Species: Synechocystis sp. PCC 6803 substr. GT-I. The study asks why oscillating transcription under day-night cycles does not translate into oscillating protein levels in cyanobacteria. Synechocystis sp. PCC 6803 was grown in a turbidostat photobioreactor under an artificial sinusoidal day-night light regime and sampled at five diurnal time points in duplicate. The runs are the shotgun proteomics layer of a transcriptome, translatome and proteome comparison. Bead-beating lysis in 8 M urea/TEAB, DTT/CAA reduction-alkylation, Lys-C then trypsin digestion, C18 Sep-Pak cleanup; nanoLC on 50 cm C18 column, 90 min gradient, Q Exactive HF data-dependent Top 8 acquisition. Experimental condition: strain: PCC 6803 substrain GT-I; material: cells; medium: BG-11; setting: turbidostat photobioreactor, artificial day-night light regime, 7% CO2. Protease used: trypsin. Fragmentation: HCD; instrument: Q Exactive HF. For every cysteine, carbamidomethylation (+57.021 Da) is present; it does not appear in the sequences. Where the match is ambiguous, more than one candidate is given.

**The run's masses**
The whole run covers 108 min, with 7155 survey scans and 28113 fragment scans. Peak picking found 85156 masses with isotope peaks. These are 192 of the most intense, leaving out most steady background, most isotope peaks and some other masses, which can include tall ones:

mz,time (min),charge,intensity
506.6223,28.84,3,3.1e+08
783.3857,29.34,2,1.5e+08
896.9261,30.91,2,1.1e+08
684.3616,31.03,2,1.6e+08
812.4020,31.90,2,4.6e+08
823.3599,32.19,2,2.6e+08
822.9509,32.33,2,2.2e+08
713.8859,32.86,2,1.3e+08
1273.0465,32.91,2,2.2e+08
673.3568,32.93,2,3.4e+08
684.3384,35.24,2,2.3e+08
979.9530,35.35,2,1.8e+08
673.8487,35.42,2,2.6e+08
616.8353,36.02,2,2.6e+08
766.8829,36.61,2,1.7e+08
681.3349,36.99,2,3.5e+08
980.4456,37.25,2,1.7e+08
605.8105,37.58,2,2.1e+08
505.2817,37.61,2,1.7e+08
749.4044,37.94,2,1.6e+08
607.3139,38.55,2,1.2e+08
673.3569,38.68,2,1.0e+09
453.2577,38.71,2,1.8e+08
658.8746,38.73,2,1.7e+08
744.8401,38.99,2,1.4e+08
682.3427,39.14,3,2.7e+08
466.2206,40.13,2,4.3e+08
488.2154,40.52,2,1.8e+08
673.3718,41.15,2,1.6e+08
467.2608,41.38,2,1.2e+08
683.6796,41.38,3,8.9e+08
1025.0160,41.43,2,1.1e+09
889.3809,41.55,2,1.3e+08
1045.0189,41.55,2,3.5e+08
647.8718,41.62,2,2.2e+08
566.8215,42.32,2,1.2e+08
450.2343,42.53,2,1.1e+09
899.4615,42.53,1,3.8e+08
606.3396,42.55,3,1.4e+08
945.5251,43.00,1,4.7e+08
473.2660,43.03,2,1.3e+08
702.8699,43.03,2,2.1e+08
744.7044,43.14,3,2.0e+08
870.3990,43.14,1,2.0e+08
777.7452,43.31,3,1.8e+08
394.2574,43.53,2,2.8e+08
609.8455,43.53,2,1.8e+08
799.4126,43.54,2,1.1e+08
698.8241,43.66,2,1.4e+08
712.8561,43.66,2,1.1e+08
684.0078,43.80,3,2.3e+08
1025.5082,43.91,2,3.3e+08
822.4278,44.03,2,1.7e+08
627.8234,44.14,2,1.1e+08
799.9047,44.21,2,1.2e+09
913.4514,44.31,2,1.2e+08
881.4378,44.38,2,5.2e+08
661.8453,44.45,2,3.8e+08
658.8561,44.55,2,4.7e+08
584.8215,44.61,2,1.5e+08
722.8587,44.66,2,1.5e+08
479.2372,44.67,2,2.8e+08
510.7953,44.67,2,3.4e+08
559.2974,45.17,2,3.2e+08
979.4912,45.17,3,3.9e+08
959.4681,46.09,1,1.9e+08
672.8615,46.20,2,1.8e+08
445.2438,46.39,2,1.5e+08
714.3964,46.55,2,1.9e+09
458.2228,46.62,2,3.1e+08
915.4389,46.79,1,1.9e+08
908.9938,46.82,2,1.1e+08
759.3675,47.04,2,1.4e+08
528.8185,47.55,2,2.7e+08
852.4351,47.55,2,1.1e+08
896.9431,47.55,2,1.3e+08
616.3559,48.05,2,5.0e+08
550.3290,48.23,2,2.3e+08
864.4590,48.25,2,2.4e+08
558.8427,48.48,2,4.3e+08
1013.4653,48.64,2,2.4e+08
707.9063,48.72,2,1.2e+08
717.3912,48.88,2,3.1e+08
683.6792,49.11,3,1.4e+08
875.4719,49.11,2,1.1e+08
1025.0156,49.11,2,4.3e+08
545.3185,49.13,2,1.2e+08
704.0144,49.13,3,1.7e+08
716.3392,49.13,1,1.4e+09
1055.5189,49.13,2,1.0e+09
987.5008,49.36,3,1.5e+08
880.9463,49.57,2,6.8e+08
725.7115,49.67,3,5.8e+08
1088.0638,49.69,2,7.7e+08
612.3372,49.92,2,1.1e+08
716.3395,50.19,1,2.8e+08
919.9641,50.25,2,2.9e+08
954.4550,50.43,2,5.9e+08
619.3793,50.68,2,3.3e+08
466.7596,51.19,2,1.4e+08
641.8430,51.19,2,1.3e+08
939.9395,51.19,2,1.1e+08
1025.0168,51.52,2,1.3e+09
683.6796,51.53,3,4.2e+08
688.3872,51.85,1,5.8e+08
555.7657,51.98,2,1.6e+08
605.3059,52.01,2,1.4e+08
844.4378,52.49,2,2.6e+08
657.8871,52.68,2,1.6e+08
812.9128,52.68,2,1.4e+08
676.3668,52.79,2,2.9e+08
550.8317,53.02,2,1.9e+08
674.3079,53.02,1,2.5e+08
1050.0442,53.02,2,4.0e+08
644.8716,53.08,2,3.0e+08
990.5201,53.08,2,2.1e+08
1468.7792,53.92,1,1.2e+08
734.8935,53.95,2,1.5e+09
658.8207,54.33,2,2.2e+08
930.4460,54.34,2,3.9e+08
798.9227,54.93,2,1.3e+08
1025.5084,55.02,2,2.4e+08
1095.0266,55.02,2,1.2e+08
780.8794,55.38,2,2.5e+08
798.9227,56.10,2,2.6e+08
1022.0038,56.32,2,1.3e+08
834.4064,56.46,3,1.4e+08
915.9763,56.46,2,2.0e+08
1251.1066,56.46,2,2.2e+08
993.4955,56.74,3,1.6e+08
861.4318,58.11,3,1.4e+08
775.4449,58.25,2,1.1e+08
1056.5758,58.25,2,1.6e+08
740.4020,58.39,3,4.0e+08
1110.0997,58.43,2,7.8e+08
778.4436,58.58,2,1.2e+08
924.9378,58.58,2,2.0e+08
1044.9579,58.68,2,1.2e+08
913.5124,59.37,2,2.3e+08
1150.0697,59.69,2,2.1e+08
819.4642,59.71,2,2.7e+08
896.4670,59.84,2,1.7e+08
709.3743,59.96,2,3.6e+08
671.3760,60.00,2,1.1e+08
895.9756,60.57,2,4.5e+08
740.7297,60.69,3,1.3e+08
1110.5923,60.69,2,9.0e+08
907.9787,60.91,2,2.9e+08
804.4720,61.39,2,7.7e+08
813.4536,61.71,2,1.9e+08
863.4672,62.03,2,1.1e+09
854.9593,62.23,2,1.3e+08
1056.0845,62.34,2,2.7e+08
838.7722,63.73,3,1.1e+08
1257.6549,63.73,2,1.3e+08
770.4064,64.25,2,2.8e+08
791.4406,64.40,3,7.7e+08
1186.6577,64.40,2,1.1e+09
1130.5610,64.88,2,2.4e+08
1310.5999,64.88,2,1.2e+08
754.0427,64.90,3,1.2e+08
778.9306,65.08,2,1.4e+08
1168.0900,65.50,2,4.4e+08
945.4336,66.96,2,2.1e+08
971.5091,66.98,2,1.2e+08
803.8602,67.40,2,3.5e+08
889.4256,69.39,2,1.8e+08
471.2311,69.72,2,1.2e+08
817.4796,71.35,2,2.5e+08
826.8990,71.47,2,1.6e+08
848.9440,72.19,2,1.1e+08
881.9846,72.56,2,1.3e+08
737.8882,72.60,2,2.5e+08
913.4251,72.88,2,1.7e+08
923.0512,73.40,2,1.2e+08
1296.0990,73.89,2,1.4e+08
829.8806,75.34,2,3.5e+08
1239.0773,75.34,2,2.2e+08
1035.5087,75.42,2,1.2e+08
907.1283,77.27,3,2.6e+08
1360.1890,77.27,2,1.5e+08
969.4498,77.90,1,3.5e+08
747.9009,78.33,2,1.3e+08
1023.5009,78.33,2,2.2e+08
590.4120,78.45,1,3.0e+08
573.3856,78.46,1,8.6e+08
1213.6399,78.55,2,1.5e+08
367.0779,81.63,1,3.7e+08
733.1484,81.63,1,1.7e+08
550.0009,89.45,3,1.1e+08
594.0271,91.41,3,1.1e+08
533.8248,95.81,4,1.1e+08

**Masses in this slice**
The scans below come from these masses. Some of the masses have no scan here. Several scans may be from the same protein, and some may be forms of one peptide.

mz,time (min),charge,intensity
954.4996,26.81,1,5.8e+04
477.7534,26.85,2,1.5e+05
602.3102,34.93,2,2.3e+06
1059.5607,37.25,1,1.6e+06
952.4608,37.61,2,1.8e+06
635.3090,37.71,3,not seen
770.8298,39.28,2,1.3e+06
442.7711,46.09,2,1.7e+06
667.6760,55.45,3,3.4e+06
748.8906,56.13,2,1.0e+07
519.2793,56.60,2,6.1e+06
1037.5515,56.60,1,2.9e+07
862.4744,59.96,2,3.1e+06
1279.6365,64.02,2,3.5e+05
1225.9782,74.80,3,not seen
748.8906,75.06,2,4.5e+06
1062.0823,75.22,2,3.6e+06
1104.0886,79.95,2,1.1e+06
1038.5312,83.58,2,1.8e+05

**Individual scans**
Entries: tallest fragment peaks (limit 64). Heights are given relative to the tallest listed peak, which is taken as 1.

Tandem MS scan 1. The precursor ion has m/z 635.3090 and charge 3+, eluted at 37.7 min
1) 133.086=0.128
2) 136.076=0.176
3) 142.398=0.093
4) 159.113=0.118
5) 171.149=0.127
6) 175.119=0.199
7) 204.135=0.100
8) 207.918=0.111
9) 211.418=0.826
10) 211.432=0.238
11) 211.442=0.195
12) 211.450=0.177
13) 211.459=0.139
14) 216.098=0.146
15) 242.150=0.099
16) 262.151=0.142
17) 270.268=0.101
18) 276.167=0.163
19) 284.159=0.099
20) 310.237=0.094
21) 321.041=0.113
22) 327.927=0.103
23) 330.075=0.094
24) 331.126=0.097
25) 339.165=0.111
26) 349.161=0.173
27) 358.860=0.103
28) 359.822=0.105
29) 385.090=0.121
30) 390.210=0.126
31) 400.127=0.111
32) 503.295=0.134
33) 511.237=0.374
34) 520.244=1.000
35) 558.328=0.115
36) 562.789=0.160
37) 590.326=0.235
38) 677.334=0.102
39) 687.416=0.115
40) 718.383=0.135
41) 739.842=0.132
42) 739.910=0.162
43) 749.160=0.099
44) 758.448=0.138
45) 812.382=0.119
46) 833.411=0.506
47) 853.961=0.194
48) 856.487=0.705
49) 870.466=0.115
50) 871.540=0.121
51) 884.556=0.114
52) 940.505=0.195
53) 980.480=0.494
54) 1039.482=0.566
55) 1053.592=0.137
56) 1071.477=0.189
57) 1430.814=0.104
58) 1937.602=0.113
Matched peaks: y1 = 175.119 | y2 = 262.151 | y3 = 390.210 | y4 = 503.295 | y5 = 590.326 | y6 = 718.383 | y13^2 = 739.842 | y7 = 833.411 | y8 = 980.480
Leading candidate: GVPTAPSNEAFDQSLQSR [near certain]

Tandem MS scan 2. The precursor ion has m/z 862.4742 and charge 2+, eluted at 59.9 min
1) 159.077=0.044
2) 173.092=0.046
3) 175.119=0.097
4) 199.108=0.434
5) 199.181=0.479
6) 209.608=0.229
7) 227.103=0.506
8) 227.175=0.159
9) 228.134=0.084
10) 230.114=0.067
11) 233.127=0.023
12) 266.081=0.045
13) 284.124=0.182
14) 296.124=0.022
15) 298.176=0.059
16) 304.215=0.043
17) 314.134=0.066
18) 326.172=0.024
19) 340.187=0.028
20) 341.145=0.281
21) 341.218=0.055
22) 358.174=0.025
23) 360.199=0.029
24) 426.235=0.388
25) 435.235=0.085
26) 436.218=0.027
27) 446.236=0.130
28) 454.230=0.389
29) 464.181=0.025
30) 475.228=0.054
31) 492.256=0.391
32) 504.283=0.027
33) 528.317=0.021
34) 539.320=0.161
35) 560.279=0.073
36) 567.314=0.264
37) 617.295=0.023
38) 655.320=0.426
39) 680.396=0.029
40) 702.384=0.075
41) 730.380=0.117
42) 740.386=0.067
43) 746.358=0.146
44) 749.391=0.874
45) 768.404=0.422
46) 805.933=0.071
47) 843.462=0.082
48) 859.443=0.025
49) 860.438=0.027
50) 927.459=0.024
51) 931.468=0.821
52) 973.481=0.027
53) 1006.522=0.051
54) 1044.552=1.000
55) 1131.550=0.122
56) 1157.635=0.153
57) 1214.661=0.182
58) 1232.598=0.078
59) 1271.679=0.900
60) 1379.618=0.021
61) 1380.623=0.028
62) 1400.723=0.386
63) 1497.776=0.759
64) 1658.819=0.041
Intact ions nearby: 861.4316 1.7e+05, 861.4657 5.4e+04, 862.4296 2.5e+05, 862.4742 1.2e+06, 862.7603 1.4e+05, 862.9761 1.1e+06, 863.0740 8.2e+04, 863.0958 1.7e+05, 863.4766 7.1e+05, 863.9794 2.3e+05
Matched peaks: y1 = 175.119 | internal-PE-CO = 199.108 | a2 = 199.181 | internal-PE = 227.103 | b2 = 227.175 | internal-GGI = 228.134 | internal-PEG = 284.124 | internal-LPE = 340.187 | internal-PEGG = 341.145 | internal-GGIL = 341.218 | y3 = 435.235 | internal-PEGGI = 454.230 | y4-NH3 = 475.228 | y4 = 492.256 | a6 = 539.320 | b6 = 567.314 | y5 = 655.320 | b7 = 680.396 | y13-H2O^2 = 740.386 | y13^2 = 749.391 | y6 = 768.404 | y14^2 = 805.933 | y7 = 931.468 | y8 = 1044.552 | y9 = 1157.635 | y10 = 1214.661 | y11 = 1271.679 | y12 = 1400.723 | y13 = 1497.776
Leading candidate: ILPEGGILYLYGPYR [near certain]

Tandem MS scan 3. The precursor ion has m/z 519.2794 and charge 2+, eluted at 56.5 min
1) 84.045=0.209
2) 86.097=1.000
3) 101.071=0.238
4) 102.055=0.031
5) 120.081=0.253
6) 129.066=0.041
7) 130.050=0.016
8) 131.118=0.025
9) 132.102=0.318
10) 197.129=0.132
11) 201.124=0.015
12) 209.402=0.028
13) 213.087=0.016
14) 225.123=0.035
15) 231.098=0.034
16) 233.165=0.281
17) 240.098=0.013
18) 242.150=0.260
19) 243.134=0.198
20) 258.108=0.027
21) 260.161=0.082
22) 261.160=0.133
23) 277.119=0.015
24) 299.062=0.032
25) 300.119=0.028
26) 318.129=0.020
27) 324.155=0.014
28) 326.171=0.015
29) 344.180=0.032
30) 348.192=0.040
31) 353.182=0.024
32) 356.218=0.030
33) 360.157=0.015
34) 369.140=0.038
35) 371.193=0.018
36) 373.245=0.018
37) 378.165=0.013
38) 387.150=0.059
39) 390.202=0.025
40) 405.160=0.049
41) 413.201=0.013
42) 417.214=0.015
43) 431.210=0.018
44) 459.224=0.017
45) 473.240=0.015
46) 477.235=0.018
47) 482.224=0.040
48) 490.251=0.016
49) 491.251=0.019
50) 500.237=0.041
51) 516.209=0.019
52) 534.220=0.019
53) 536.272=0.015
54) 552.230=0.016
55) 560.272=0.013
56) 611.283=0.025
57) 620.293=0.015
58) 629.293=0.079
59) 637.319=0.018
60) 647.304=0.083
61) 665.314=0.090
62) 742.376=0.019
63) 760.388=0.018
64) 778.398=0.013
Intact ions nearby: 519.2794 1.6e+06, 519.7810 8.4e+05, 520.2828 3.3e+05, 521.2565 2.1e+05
Matched peaks: imm E-H2O = 84.045 | imm L/I = 86.097 | imm Q = 101.071 | imm E = 102.055 | imm F = 120.081 | y1 = 132.102 | internal-LS = 201.124 | internal-TE-H2O = 213.087 | internal-TE = 231.098 | a2 = 233.165 | y2-H2O = 242.150 | y2-NH3 = 243.134 | y2 = 260.161 | b2 = 261.160 | internal-STE-H2O = 300.119 | internal-STE = 318.129 | internal-TEL-H2O = 326.171 | internal-TEL = 344.180 | b3 = 348.192 | internal-ELQ-H2O = 353.182 | y3-NH3 = 356.218 | internal-ELQ = 371.193 | y3 = 373.245 | internal-SSTE = 405.160 | b4-H2O = 417.214 | b5 = 536.272 | a6 = 637.319 | b6-H2O = 647.304 | b6 = 665.314 | b7-H2O = 760.388 | b7 = 778.398
Leading candidate: FLSSTELQI [near certain]

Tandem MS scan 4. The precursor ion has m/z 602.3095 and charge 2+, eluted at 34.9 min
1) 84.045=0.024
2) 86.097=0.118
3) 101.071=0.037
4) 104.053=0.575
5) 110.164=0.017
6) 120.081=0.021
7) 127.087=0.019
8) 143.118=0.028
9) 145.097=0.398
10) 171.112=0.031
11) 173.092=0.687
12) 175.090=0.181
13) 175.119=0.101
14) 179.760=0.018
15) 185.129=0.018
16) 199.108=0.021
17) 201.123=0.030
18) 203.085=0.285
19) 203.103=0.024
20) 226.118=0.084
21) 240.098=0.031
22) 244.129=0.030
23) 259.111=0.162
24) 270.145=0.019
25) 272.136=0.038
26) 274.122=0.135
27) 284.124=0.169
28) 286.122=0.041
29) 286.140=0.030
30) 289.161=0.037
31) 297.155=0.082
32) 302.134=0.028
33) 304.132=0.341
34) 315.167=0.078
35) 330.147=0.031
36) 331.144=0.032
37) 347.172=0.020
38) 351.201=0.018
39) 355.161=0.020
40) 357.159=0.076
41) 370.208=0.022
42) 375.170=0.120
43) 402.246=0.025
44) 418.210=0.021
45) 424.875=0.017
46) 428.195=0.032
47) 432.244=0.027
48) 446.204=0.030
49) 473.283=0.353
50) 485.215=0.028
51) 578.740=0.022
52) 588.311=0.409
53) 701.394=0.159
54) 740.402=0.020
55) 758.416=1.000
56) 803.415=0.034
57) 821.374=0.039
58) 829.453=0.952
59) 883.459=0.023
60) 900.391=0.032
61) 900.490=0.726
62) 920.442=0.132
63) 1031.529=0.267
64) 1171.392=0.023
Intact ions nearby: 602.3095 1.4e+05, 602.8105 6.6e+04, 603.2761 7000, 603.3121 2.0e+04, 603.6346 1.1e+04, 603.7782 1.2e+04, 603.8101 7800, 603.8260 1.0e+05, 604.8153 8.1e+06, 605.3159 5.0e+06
Matched peaks: imm L/I = 86.097 | imm M = 104.053 | internal-GI-CO = 143.118 | a2 = 145.097 | internal-GI = 171.112 | b2 = 173.092 | internal-AM-CO = 175.090 | y1 = 175.119 | internal-AI = 185.129 | internal-AM = 203.085 | y2-NH3 = 272.136 | internal-AMA = 274.122 | b3-H2O = 286.122 | internal-GID = 286.140 | y2 = 289.161 | b3 = 304.132 | internal-MAAG = 331.144 | a4 = 347.172 | y6^2 = 351.201 | b4-H2O = 357.159 | b4 = 375.170 | y3 = 402.246 | a5 = 418.210 | b5-H2O = 428.195 | b5 = 446.204 | y4 = 473.283 | b6-H2O = 485.215 | y5 = 588.311 | y6 = 701.394 | y7-H2O = 740.402 | y7 = 758.416 | y8 = 829.453 | y9-NH3 = 883.459 | y9 = 900.490 | y10 = 1031.529
Leading candidate: TAMAAGIDAINR [near certain]

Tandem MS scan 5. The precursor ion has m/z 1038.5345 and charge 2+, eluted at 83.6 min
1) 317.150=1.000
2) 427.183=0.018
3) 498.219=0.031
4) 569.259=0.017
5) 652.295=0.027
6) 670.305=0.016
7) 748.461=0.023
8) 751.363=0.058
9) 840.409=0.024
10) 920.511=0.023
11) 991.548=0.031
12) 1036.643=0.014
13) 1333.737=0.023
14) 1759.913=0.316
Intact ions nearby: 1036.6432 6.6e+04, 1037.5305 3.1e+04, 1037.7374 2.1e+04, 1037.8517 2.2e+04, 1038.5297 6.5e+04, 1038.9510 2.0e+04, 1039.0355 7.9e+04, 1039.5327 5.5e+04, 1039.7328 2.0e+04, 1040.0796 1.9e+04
Matched peaks: -
Leading candidate: none found

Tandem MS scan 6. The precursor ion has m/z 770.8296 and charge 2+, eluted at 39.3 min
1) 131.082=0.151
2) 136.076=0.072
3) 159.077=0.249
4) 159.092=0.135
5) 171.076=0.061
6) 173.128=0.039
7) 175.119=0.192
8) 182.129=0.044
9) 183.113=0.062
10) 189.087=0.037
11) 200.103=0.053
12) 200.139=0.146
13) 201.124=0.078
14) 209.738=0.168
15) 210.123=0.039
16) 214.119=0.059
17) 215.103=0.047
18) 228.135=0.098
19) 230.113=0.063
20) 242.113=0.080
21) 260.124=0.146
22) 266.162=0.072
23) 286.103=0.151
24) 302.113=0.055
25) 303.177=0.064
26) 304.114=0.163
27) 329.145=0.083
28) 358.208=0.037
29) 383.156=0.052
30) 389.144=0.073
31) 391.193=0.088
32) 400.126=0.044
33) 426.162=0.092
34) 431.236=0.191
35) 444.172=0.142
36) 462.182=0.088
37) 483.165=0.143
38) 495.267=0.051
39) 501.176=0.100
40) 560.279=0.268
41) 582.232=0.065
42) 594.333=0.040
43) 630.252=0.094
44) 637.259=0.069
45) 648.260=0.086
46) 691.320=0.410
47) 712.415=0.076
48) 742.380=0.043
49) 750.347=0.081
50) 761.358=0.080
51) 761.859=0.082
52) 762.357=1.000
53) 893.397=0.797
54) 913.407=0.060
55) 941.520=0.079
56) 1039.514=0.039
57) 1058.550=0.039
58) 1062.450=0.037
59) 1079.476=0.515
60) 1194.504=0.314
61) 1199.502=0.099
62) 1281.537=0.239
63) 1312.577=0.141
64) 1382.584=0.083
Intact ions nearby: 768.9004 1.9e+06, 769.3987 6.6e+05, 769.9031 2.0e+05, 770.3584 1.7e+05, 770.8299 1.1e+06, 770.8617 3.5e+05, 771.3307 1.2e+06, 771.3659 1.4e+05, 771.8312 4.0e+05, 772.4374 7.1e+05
Matched peaks: a2 = 131.082 | b2 = 159.077 | imm W = 159.092 | internal-TS-H2O = 171.076 | y1 = 175.119 | internal-TS = 189.087 | b3-H2O = 242.113 | b3 = 260.124 | internal-TSD-H2O = 286.103 | internal-DW = 302.113 | y2 = 303.177 | internal-TSD = 304.114 | b4-H2O = 329.145 | internal-SDW = 389.144 | y3 = 431.236 | b5-H2O = 444.172 | b5 = 462.182 | y4 = 560.279 | b6-H2O = 630.252 | b6 = 648.260 | y5 = 691.320 | y6 = 762.357 | y7 = 893.397 | y8-NH3 = 1062.450 | y8 = 1079.476 | y9 = 1194.504 | y10 = 1281.537 | y11 = 1382.584
Leading candidate: SATSDWMAMEQQR [near certain]
Probably mixed in: QVLGNDYIMDSER, charge 2, m/z 770.36; its peaks: b2 = 228.135 | y3 = 391.193 | y5 = 637.259 | y6 = 750.347 | y7 = 913.407 | y10 = 1199.502 | y11 = 1312.577

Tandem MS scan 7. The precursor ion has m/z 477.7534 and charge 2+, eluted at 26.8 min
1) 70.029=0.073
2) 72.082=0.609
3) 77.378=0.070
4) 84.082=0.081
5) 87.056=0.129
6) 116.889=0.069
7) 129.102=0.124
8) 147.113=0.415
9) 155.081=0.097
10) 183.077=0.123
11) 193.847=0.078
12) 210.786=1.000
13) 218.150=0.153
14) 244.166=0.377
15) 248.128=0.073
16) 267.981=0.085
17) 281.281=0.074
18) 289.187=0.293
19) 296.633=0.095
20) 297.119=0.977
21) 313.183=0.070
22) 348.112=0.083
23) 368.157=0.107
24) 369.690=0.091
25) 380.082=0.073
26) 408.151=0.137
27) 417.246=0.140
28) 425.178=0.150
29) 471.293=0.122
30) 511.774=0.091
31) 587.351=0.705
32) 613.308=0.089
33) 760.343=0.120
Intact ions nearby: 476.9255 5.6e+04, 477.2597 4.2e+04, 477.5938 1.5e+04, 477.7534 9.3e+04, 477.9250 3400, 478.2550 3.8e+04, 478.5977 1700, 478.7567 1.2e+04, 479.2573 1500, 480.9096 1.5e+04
Matched peaks: imm K-NH3 = 84.082 | imm N = 87.056 | y1-H2O = 129.102 | y1 = 147.113 | a2 = 155.081 | b2 = 183.077 | y2 = 218.150 | y3 = 289.187 | b3 = 297.119 | b4 = 368.157 | b5-NH3 = 408.151 | y4 = 417.246 | b5 = 425.178 | y6 = 587.351
Leading candidate: (pyro)-QANAGLQAAK [near certain]

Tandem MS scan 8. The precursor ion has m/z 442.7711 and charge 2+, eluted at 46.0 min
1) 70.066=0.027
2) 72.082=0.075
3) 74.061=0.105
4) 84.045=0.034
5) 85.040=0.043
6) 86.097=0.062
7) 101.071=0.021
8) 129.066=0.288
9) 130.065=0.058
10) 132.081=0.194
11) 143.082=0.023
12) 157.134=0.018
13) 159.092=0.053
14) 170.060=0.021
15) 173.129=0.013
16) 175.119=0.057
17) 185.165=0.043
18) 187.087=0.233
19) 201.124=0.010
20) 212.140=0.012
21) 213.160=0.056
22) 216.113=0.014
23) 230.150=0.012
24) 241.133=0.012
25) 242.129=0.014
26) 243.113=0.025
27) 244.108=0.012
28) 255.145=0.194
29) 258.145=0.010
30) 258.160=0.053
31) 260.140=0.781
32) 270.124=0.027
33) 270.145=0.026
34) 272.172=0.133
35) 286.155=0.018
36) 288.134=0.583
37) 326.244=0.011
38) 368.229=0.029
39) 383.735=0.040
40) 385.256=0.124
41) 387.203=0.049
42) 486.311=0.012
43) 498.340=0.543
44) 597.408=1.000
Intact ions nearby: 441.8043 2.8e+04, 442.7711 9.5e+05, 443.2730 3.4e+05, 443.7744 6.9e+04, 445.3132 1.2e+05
Matched peaks: imm P = 70.066 | imm V = 72.082 | a1 = 74.061 | imm L/I = 86.097 | imm W = 159.092 | y1 = 175.119 | internal-VI-CO = 185.165 | internal-VI = 213.160 | y2-NH3 = 255.145 | internal-WV-CO = 258.160 | a2 = 260.140 | b2-H2O = 270.124 | y2 = 272.172 | internal-WV = 286.155 | b2 = 288.134 | internal-VII = 326.244 | y3-NH3 = 368.229 | y6-NH3^2 = 383.735 | y3 = 385.256 | b3 = 387.203 | y4 = 498.340 | y5 = 597.408
Leading candidate: TWVIIPR [near certain]

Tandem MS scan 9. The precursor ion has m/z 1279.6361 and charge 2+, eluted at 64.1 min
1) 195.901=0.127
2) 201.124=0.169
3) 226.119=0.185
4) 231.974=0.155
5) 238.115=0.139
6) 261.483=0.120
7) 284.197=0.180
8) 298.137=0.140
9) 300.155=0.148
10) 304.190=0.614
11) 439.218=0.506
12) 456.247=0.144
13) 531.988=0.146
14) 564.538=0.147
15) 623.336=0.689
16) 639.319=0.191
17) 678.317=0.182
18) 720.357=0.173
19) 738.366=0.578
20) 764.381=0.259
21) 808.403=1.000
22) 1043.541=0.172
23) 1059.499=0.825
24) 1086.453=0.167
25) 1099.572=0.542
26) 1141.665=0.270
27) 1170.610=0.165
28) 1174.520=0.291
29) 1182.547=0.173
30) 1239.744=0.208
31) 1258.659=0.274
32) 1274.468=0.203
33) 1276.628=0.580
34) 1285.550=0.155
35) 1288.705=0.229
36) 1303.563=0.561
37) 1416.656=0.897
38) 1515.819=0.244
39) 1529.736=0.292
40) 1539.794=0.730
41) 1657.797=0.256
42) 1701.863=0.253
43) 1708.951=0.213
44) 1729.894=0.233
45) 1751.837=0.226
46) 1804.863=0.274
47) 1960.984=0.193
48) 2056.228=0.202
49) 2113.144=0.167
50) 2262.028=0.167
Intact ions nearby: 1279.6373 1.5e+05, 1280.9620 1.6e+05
Matched peaks: a2 = 201.124 | internal-N(deam)AI = 300.155 | y3 = 439.218 | b4 = 456.247 | y5 = 623.336 | y6-H2O = 720.357 | y6 = 738.366 | y9 = 1059.499 | y10 = 1174.520 | y11-H2O = 1285.550 | y11 = 1303.563 | y12 = 1416.656 | y13 = 1529.736 | y14 = 1657.797 | y15 = 1804.863
Leading candidate: EVLNQGLFQIIEN(deam)GTYN(deam)AIYEK [near certain]

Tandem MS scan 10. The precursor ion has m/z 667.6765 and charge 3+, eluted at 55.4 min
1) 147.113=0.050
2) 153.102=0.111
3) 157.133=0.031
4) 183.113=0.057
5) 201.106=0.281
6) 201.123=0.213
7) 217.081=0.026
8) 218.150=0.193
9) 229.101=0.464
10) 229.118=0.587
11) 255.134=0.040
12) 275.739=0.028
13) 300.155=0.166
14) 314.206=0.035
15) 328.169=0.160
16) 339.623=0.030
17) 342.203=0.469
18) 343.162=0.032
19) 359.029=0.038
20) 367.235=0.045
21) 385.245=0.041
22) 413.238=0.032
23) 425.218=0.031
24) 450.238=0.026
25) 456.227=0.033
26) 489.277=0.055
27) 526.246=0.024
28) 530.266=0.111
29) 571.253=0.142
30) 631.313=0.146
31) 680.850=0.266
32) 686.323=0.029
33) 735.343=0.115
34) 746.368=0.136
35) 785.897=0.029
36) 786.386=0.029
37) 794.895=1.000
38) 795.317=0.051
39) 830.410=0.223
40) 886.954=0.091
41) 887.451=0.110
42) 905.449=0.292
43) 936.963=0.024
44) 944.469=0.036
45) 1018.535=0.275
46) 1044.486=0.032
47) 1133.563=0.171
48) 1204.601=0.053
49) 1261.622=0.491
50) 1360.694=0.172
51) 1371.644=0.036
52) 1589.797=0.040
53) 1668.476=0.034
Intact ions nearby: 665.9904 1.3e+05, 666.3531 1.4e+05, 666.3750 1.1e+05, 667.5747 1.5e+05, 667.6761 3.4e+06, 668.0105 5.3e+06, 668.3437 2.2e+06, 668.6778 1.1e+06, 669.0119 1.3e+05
Matched peaks: y1 = 147.113 | internal-PM-CO = 201.106 | a2 = 201.123 | y2 = 218.150 | internal-PM = 229.101 | b2 = 229.118 | internal-DLA = 300.155 | a3 = 314.206 | internal-PMV = 328.169 | b3 = 342.203 | internal-VGAD = 343.162 | a4 = 385.245 | b4 = 413.238 | internal-PMVGA = 456.227 | y4 = 489.277 | internal-PMVGAD = 571.253 | y12^2 = 631.313 | y13^2 = 680.850 | y6 = 735.343 | y14^2 = 746.368 | y15-H2O^2 = 785.897 | y15-NH3^2 = 786.386 | y15^2 = 794.895 | y16^2 = 830.410 | y17^2 = 886.954 | y17^2 13C = 887.451 | y8 = 905.449 | y18^2 = 944.469 | y9 = 1018.535 | y10 = 1133.563 | y11 = 1204.601 | y12 = 1261.622 | y13 = 1360.694
Leading candidate: IDLAPMVGADLGIMDRDAK [near certain]

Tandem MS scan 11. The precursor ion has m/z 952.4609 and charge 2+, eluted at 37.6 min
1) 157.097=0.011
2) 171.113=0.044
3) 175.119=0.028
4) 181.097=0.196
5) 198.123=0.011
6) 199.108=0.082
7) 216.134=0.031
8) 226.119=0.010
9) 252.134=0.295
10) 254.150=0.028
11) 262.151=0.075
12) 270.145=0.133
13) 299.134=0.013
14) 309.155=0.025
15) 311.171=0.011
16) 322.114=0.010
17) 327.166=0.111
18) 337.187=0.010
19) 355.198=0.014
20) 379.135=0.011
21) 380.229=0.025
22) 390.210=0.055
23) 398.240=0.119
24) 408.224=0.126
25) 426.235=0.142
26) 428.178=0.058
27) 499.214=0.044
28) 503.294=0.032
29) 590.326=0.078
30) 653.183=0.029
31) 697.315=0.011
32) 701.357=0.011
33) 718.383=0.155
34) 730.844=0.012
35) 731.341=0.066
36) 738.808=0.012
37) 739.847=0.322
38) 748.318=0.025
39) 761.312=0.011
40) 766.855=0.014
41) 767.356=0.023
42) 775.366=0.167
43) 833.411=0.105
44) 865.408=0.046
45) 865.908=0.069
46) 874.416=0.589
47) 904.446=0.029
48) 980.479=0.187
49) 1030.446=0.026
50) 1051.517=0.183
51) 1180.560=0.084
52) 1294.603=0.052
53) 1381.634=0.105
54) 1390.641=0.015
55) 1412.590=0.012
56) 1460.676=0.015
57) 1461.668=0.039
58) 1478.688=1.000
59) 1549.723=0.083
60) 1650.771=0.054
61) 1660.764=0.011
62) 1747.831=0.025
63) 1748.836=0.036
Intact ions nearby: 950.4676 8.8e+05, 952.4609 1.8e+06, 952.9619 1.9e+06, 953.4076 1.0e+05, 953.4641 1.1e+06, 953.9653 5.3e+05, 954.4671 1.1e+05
The same neutral mass as scan 1, in a different charge state and at about the same time. The peaks in common include that scan's y2, y3, y4, y5, y6, y7, y8 and y13^2.
Matched peaks: b2 = 157.097 | internal-PT-CO = 171.113 | y1 = 175.119 | internal-PT-H2O = 181.097 | internal-PT = 199.108 | internal-PTA-H2O = 252.134 | b3 = 254.150 | y2 = 262.151 | internal-PTA = 270.145 | internal-PSN = 299.134 | b4-H2O = 337.187 | b4 = 355.198 | y3 = 390.210 | a5 = 398.240 | b5-H2O = 408.224 | b5 = 426.235 | internal-PSNE = 428.178 | internal-PSNEA = 499.214 | y4 = 503.294 | y5 = 590.326 | y6-NH3 = 701.357 | y6 = 718.383 | y13-H2O^2 = 730.844 | y13-NH3^2 = 731.341 | y13^2 = 739.847 | y14-NH3^2 = 766.855 | y14-NH3^2 13C = 767.356 | y14^2 = 775.366 | y7 = 833.411 | y16-H2O^2 = 865.408 | y16-NH3^2 = 865.908 | y16^2 = 874.416 | y8 = 980.479 | y9 = 1051.517 | y10 = 1180.560 | y11 = 1294.603 | y12 = 1381.634 | y13-H2O = 1460.676 | y13-NH3 = 1461.668 | y13 = 1478.688 | y14 = 1549.723 | y15 = 1650.771 | y16 = 1747.831 | y16 13C = 1748.836
Leading candidate: GVPTAPSNEAFDQSLQSR [near certain]

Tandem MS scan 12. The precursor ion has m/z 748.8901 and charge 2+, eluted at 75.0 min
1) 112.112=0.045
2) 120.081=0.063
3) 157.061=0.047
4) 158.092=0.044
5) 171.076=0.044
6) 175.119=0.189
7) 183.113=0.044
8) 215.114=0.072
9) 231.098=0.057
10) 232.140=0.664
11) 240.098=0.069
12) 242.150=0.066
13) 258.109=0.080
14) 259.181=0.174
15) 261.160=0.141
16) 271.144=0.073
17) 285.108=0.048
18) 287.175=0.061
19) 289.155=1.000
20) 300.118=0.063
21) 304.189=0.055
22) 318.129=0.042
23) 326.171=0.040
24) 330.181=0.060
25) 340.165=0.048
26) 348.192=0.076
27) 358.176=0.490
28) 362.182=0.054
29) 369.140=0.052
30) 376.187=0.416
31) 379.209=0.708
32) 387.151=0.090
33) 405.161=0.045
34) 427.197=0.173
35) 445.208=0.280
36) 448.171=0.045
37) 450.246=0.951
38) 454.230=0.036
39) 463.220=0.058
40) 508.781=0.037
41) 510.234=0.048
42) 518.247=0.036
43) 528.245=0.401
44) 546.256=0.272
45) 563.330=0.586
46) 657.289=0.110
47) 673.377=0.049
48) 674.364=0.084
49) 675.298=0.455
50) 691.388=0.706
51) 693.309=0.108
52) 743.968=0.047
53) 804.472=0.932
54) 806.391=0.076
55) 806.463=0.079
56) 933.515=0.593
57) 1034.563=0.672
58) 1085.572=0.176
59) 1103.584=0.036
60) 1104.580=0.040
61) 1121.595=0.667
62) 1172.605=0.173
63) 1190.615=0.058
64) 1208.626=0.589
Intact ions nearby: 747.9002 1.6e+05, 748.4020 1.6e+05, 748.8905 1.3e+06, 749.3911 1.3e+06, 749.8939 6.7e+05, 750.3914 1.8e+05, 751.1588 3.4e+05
Matched peaks: imm F = 120.081 | y1-NH3 = 158.092 | y1 = 175.119 | y2-NH3 = 215.114 | internal-TE = 231.098 | y2 = 232.140 | internal-LQ = 242.150 | a2 = 261.160 | b2-H2O = 271.144 | b2 = 289.155 | internal-STE-H2O = 300.118 | internal-STE = 318.129 | a3 = 348.192 | b3-H2O = 358.176 | y3-NH3 = 362.182 | b3 = 376.187 | y3 = 379.209 | internal-SSTE = 405.161 | b4-H2O = 445.208 | y4 = 450.246 | b4 = 463.220 | y9-H2O^2 = 508.781 | b5-H2O = 546.256 | y5 = 563.330 | y6-NH3 = 674.364 | b6-H2O = 675.298 | y6 = 691.388 | b6 = 693.309 | y7 = 804.472 | b7 = 806.391 | y8 = 933.515 | y9 = 1034.563 | y10-H2O = 1103.584 | y10-H2O 13C = 1104.580 | y10 = 1121.595 | y11-H2O = 1190.615 | y11 = 1208.626
Leading candidate: (fo)-FLSSTELQIAFGR [very likely]

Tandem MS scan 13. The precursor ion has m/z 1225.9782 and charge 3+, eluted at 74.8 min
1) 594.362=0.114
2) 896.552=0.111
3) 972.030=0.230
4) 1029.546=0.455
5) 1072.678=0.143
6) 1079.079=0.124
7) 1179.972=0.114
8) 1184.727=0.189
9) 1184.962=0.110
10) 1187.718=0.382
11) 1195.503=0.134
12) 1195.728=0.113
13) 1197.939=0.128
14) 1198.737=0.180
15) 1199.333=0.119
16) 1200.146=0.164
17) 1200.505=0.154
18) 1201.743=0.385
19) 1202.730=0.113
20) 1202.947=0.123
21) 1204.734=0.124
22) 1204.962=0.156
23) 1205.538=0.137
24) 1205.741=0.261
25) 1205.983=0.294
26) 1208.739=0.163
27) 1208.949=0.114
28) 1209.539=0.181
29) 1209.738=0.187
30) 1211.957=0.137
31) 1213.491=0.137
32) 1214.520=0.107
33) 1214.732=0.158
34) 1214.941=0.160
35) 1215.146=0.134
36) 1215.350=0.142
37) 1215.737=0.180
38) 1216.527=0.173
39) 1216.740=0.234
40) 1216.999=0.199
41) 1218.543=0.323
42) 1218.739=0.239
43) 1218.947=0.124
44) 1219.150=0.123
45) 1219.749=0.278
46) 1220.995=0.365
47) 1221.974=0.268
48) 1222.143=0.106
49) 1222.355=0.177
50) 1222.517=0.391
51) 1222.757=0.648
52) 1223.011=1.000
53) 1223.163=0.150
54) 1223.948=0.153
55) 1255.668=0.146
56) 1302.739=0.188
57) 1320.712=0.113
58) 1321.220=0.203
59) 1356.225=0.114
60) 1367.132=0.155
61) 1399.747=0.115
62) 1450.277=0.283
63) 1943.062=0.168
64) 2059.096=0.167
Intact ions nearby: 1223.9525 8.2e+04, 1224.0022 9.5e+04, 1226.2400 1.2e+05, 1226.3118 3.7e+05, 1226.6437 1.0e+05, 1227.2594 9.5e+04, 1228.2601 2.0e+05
Matched peaks: y10^2 = 594.362 | y18^2 = 972.030 | y19^2 = 1029.546 | y9 = 1072.678 | y20^2 = 1079.079 | y10 = 1187.718 | y22^2 = 1200.146 | y23-NH3^2 = 1255.668 | y11 = 1302.739 | y24^2 = 1320.712 | y24^2 13C = 1321.220 | y25^2 = 1356.225 | y26^2 = 1399.747 | y27^2 = 1450.277 | y18 = 1943.062
Leading candidate: VTNFDSITSALQELVN(deam)GNADAVIN(deam)DRPVLLYAIK [very likely]

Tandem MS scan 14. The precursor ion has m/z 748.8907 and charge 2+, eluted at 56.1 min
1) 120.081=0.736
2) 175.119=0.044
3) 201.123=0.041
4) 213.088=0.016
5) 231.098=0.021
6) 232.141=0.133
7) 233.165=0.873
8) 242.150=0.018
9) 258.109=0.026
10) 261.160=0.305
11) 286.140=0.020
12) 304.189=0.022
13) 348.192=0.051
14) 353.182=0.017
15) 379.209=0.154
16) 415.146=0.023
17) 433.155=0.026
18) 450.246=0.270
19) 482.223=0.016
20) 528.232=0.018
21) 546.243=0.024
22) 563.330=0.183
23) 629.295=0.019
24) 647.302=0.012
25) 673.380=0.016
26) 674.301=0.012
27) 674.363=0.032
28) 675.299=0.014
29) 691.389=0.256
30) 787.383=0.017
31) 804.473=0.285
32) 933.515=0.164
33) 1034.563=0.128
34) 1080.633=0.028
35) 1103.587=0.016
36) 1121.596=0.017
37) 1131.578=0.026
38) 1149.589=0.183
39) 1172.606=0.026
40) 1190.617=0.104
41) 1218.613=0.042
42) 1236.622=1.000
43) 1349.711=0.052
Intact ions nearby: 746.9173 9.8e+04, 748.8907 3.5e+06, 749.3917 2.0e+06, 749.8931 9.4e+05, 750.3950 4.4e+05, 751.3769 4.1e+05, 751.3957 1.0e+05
Same precursor as scan 12, but 19 min earlier. A modification may sit on another residue here, which would move the fragments between the two sites. The peaks in common include scan 12's y2, y3, y4, y5, y6, y7, y8 and y9.
Matched peaks: imm F = 120.081 | y1 = 175.119 | internal-LS = 201.123 | internal-TE-H2O = 213.088 | internal-TE = 231.098 | y2 = 232.141 | a2 = 233.165 | internal-LQ = 242.150 | b2 = 261.160 | b3 = 348.192 | y3 = 379.209 | internal-SS(fo)TE = 433.155 | y4 = 450.246 | y5 = 563.330 | y6-NH3 = 674.363 | b6-H2O = 675.299 | y6 = 691.389 | y7 = 804.473 | y8 = 933.515 | y9 = 1034.563 | y10-H2O = 1131.578 | y10 = 1149.589 | y11-H2O = 1218.613 | y11 = 1236.622 | y12 = 1349.711
Leading candidate: FLSS(fo)TELQIAFGR [very likely]

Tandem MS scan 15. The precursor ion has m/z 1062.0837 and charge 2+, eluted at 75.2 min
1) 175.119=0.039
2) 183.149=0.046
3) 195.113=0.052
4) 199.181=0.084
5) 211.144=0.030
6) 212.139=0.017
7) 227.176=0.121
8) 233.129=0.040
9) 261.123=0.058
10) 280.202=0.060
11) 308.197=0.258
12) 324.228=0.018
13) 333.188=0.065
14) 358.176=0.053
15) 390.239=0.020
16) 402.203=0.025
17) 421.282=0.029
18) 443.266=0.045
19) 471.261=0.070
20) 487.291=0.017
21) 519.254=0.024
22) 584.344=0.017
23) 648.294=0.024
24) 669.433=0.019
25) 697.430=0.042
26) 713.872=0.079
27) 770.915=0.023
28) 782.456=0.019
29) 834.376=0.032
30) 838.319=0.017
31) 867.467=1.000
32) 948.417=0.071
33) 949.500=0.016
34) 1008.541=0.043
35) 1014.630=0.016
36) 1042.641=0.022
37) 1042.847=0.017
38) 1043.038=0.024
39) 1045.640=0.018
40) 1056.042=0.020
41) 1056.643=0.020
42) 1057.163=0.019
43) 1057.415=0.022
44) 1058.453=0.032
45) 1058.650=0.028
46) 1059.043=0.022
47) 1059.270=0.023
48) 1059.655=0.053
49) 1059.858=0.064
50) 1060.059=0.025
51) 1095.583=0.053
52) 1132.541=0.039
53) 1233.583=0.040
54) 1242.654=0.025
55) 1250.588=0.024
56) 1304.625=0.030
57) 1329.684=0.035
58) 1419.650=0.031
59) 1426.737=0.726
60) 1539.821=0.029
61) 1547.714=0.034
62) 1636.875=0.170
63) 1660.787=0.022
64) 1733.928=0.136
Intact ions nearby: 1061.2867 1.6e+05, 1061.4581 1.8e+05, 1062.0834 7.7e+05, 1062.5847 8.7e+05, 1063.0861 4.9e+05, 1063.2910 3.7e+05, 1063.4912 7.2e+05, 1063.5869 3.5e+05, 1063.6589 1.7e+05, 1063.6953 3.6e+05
Matched peaks: y1 = 175.119 | internal-PI-CO = 183.149 | internal-PP = 195.113 | a2 = 199.181 | internal-PI = 211.144 | b2 = 227.176 | internal-YP-CO = 233.129 | internal-YP = 261.123 | internal-PPI = 308.197 | internal-YPP = 358.176 | b3 = 390.239 | internal-IYPP = 471.261 | b4 = 487.291 | b5 = 584.344 | a6 = 669.433 | b6 = 697.430 | y12^2 = 713.872 | y6 = 782.456 | y15^2 = 867.467 | y9 = 1095.583 | y10 = 1242.654 | y11 = 1329.684 | y12 = 1426.737 | y13 = 1539.821 | y14 = 1636.875 | y15 = 1733.928
Leading candidate: IIYPPIPSFSPELFAYLR [near certain]

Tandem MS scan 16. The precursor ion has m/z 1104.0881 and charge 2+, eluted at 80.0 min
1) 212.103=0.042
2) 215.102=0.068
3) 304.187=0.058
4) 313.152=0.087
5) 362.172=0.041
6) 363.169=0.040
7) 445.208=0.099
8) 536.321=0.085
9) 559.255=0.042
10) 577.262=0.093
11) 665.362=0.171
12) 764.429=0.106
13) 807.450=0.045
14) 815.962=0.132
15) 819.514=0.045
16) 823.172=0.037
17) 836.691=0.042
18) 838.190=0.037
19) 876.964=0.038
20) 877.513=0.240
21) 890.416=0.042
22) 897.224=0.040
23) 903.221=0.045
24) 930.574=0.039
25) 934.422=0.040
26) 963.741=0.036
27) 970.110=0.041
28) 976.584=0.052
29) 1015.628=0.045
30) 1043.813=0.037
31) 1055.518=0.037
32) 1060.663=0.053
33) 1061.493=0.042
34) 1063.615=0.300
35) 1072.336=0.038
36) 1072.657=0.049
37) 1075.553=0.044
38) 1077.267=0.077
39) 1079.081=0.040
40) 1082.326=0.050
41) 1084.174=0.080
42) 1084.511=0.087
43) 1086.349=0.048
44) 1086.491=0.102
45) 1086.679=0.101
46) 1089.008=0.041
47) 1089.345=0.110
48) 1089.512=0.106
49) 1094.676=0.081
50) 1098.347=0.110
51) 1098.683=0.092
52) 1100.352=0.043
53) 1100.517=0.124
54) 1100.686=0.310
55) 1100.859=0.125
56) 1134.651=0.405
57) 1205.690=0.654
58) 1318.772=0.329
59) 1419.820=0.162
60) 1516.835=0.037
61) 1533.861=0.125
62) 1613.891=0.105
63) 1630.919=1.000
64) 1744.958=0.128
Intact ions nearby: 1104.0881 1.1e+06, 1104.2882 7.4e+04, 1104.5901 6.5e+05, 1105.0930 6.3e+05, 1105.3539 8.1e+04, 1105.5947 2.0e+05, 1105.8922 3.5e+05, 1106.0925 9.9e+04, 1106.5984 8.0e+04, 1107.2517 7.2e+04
Matched peaks: internal-NP = 212.103 | b2 = 215.102 | internal-TNP = 313.152 | b3 = 362.172 | internal-FTN = 363.169 | b4-H2O = 445.208 | y4 = 536.321 | b5-H2O = 559.255 | b5 = 577.262 | y5 = 665.362 | y6 = 764.429 | y15-NH3^2 = 807.450 | y15^2 = 815.962 | y7 = 877.513 | y8 = 976.584 | b10-H2O = 1055.518 | y9 = 1063.615 | y10 = 1134.651 | y11 = 1205.690 | y12 = 1318.772 | y13 = 1419.820 | y14-NH3 = 1516.835 | y14 = 1533.861 | y15-NH3 = 1613.891 | y15 = 1630.919 | y16 = 1744.958
Leading candidate: VDFTNPNTLAASVLVETLFR [near certain]

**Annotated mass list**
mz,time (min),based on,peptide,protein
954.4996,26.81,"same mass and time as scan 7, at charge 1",(pyro)-QANAGLQAAK,cpcA
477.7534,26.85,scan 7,(pyro)-QANAGLQAAK,cpcA
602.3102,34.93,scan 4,TAMAAGIDAINR,ccmK4
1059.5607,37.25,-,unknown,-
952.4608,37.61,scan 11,GVPTAPSNEAFDQSLQSR,Slr0065 protein (Q55157)
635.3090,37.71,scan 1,GVPTAPSNEAFDQSLQSR,Slr0065 protein (Q55157)
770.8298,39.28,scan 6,SATSDWMAMEQQR,prfC
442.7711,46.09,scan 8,TWVIIPR,ccmK4
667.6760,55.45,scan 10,IDLAPMVGADLGIMDRDAK,ureG
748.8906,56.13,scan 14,FLSS(fo)TELQIAFGR,cpcA
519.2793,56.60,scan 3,FLSSTELQI,cpcA
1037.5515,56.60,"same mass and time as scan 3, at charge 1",FLSSTELQI,cpcA
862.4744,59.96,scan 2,ILPEGGILYLYGPYR,Slr0065 protein (Q55157)
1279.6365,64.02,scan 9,EVLNQGLFQIIEN(deam)GTYN(deam)AIYEK,glnH/glnP
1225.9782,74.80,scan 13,VTNFDSITSALQELVN(deam)GNADAVIN(deam)DRPVLLYAIK,glnH/glnP
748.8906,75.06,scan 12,(fo)-FLSSTELQIAFGR,cpcA
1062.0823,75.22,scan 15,IIYPPIPSFSPELFAYLR,prfC
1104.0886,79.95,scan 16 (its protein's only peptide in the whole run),VDFTNPNTLAASVLVETLFR,menD (rests on one peptide)
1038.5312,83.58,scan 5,unknown,-

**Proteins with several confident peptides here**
- Scans 1, 2 and 11: 2 peptides of Slr0065 protein (slr0065, Q55157). These scans cover residues 131-145 and 148-165 of its 212 residues.
- Scans 3, 7, 12 and 14: 3 peptides of C-phycocyanin alpha subunit (cpcA, Q54715). These scans cover residues 18-30 and 33-42 of its 162 residues.
- Scans 4 and 8: 2 peptides of Carboxysome shell protein CcmK4 (ccmK4, P73407). These scans cover residues 57-68 and 76-82 of its 112 residues.
- Scans 6 and 15: 2 peptides of Peptide chain release factor 3 (prfC, P73473). These scans cover residues 67-79 and 399-416 of its 547 residues.
- Scans 9 and 13: 2 peptides of Glutamine-binding periplasmic protein/glutamine transport system permease protein (glnH/glnP, P73544). These scans cover residues 173-206 and 242-263 of its 530 residues.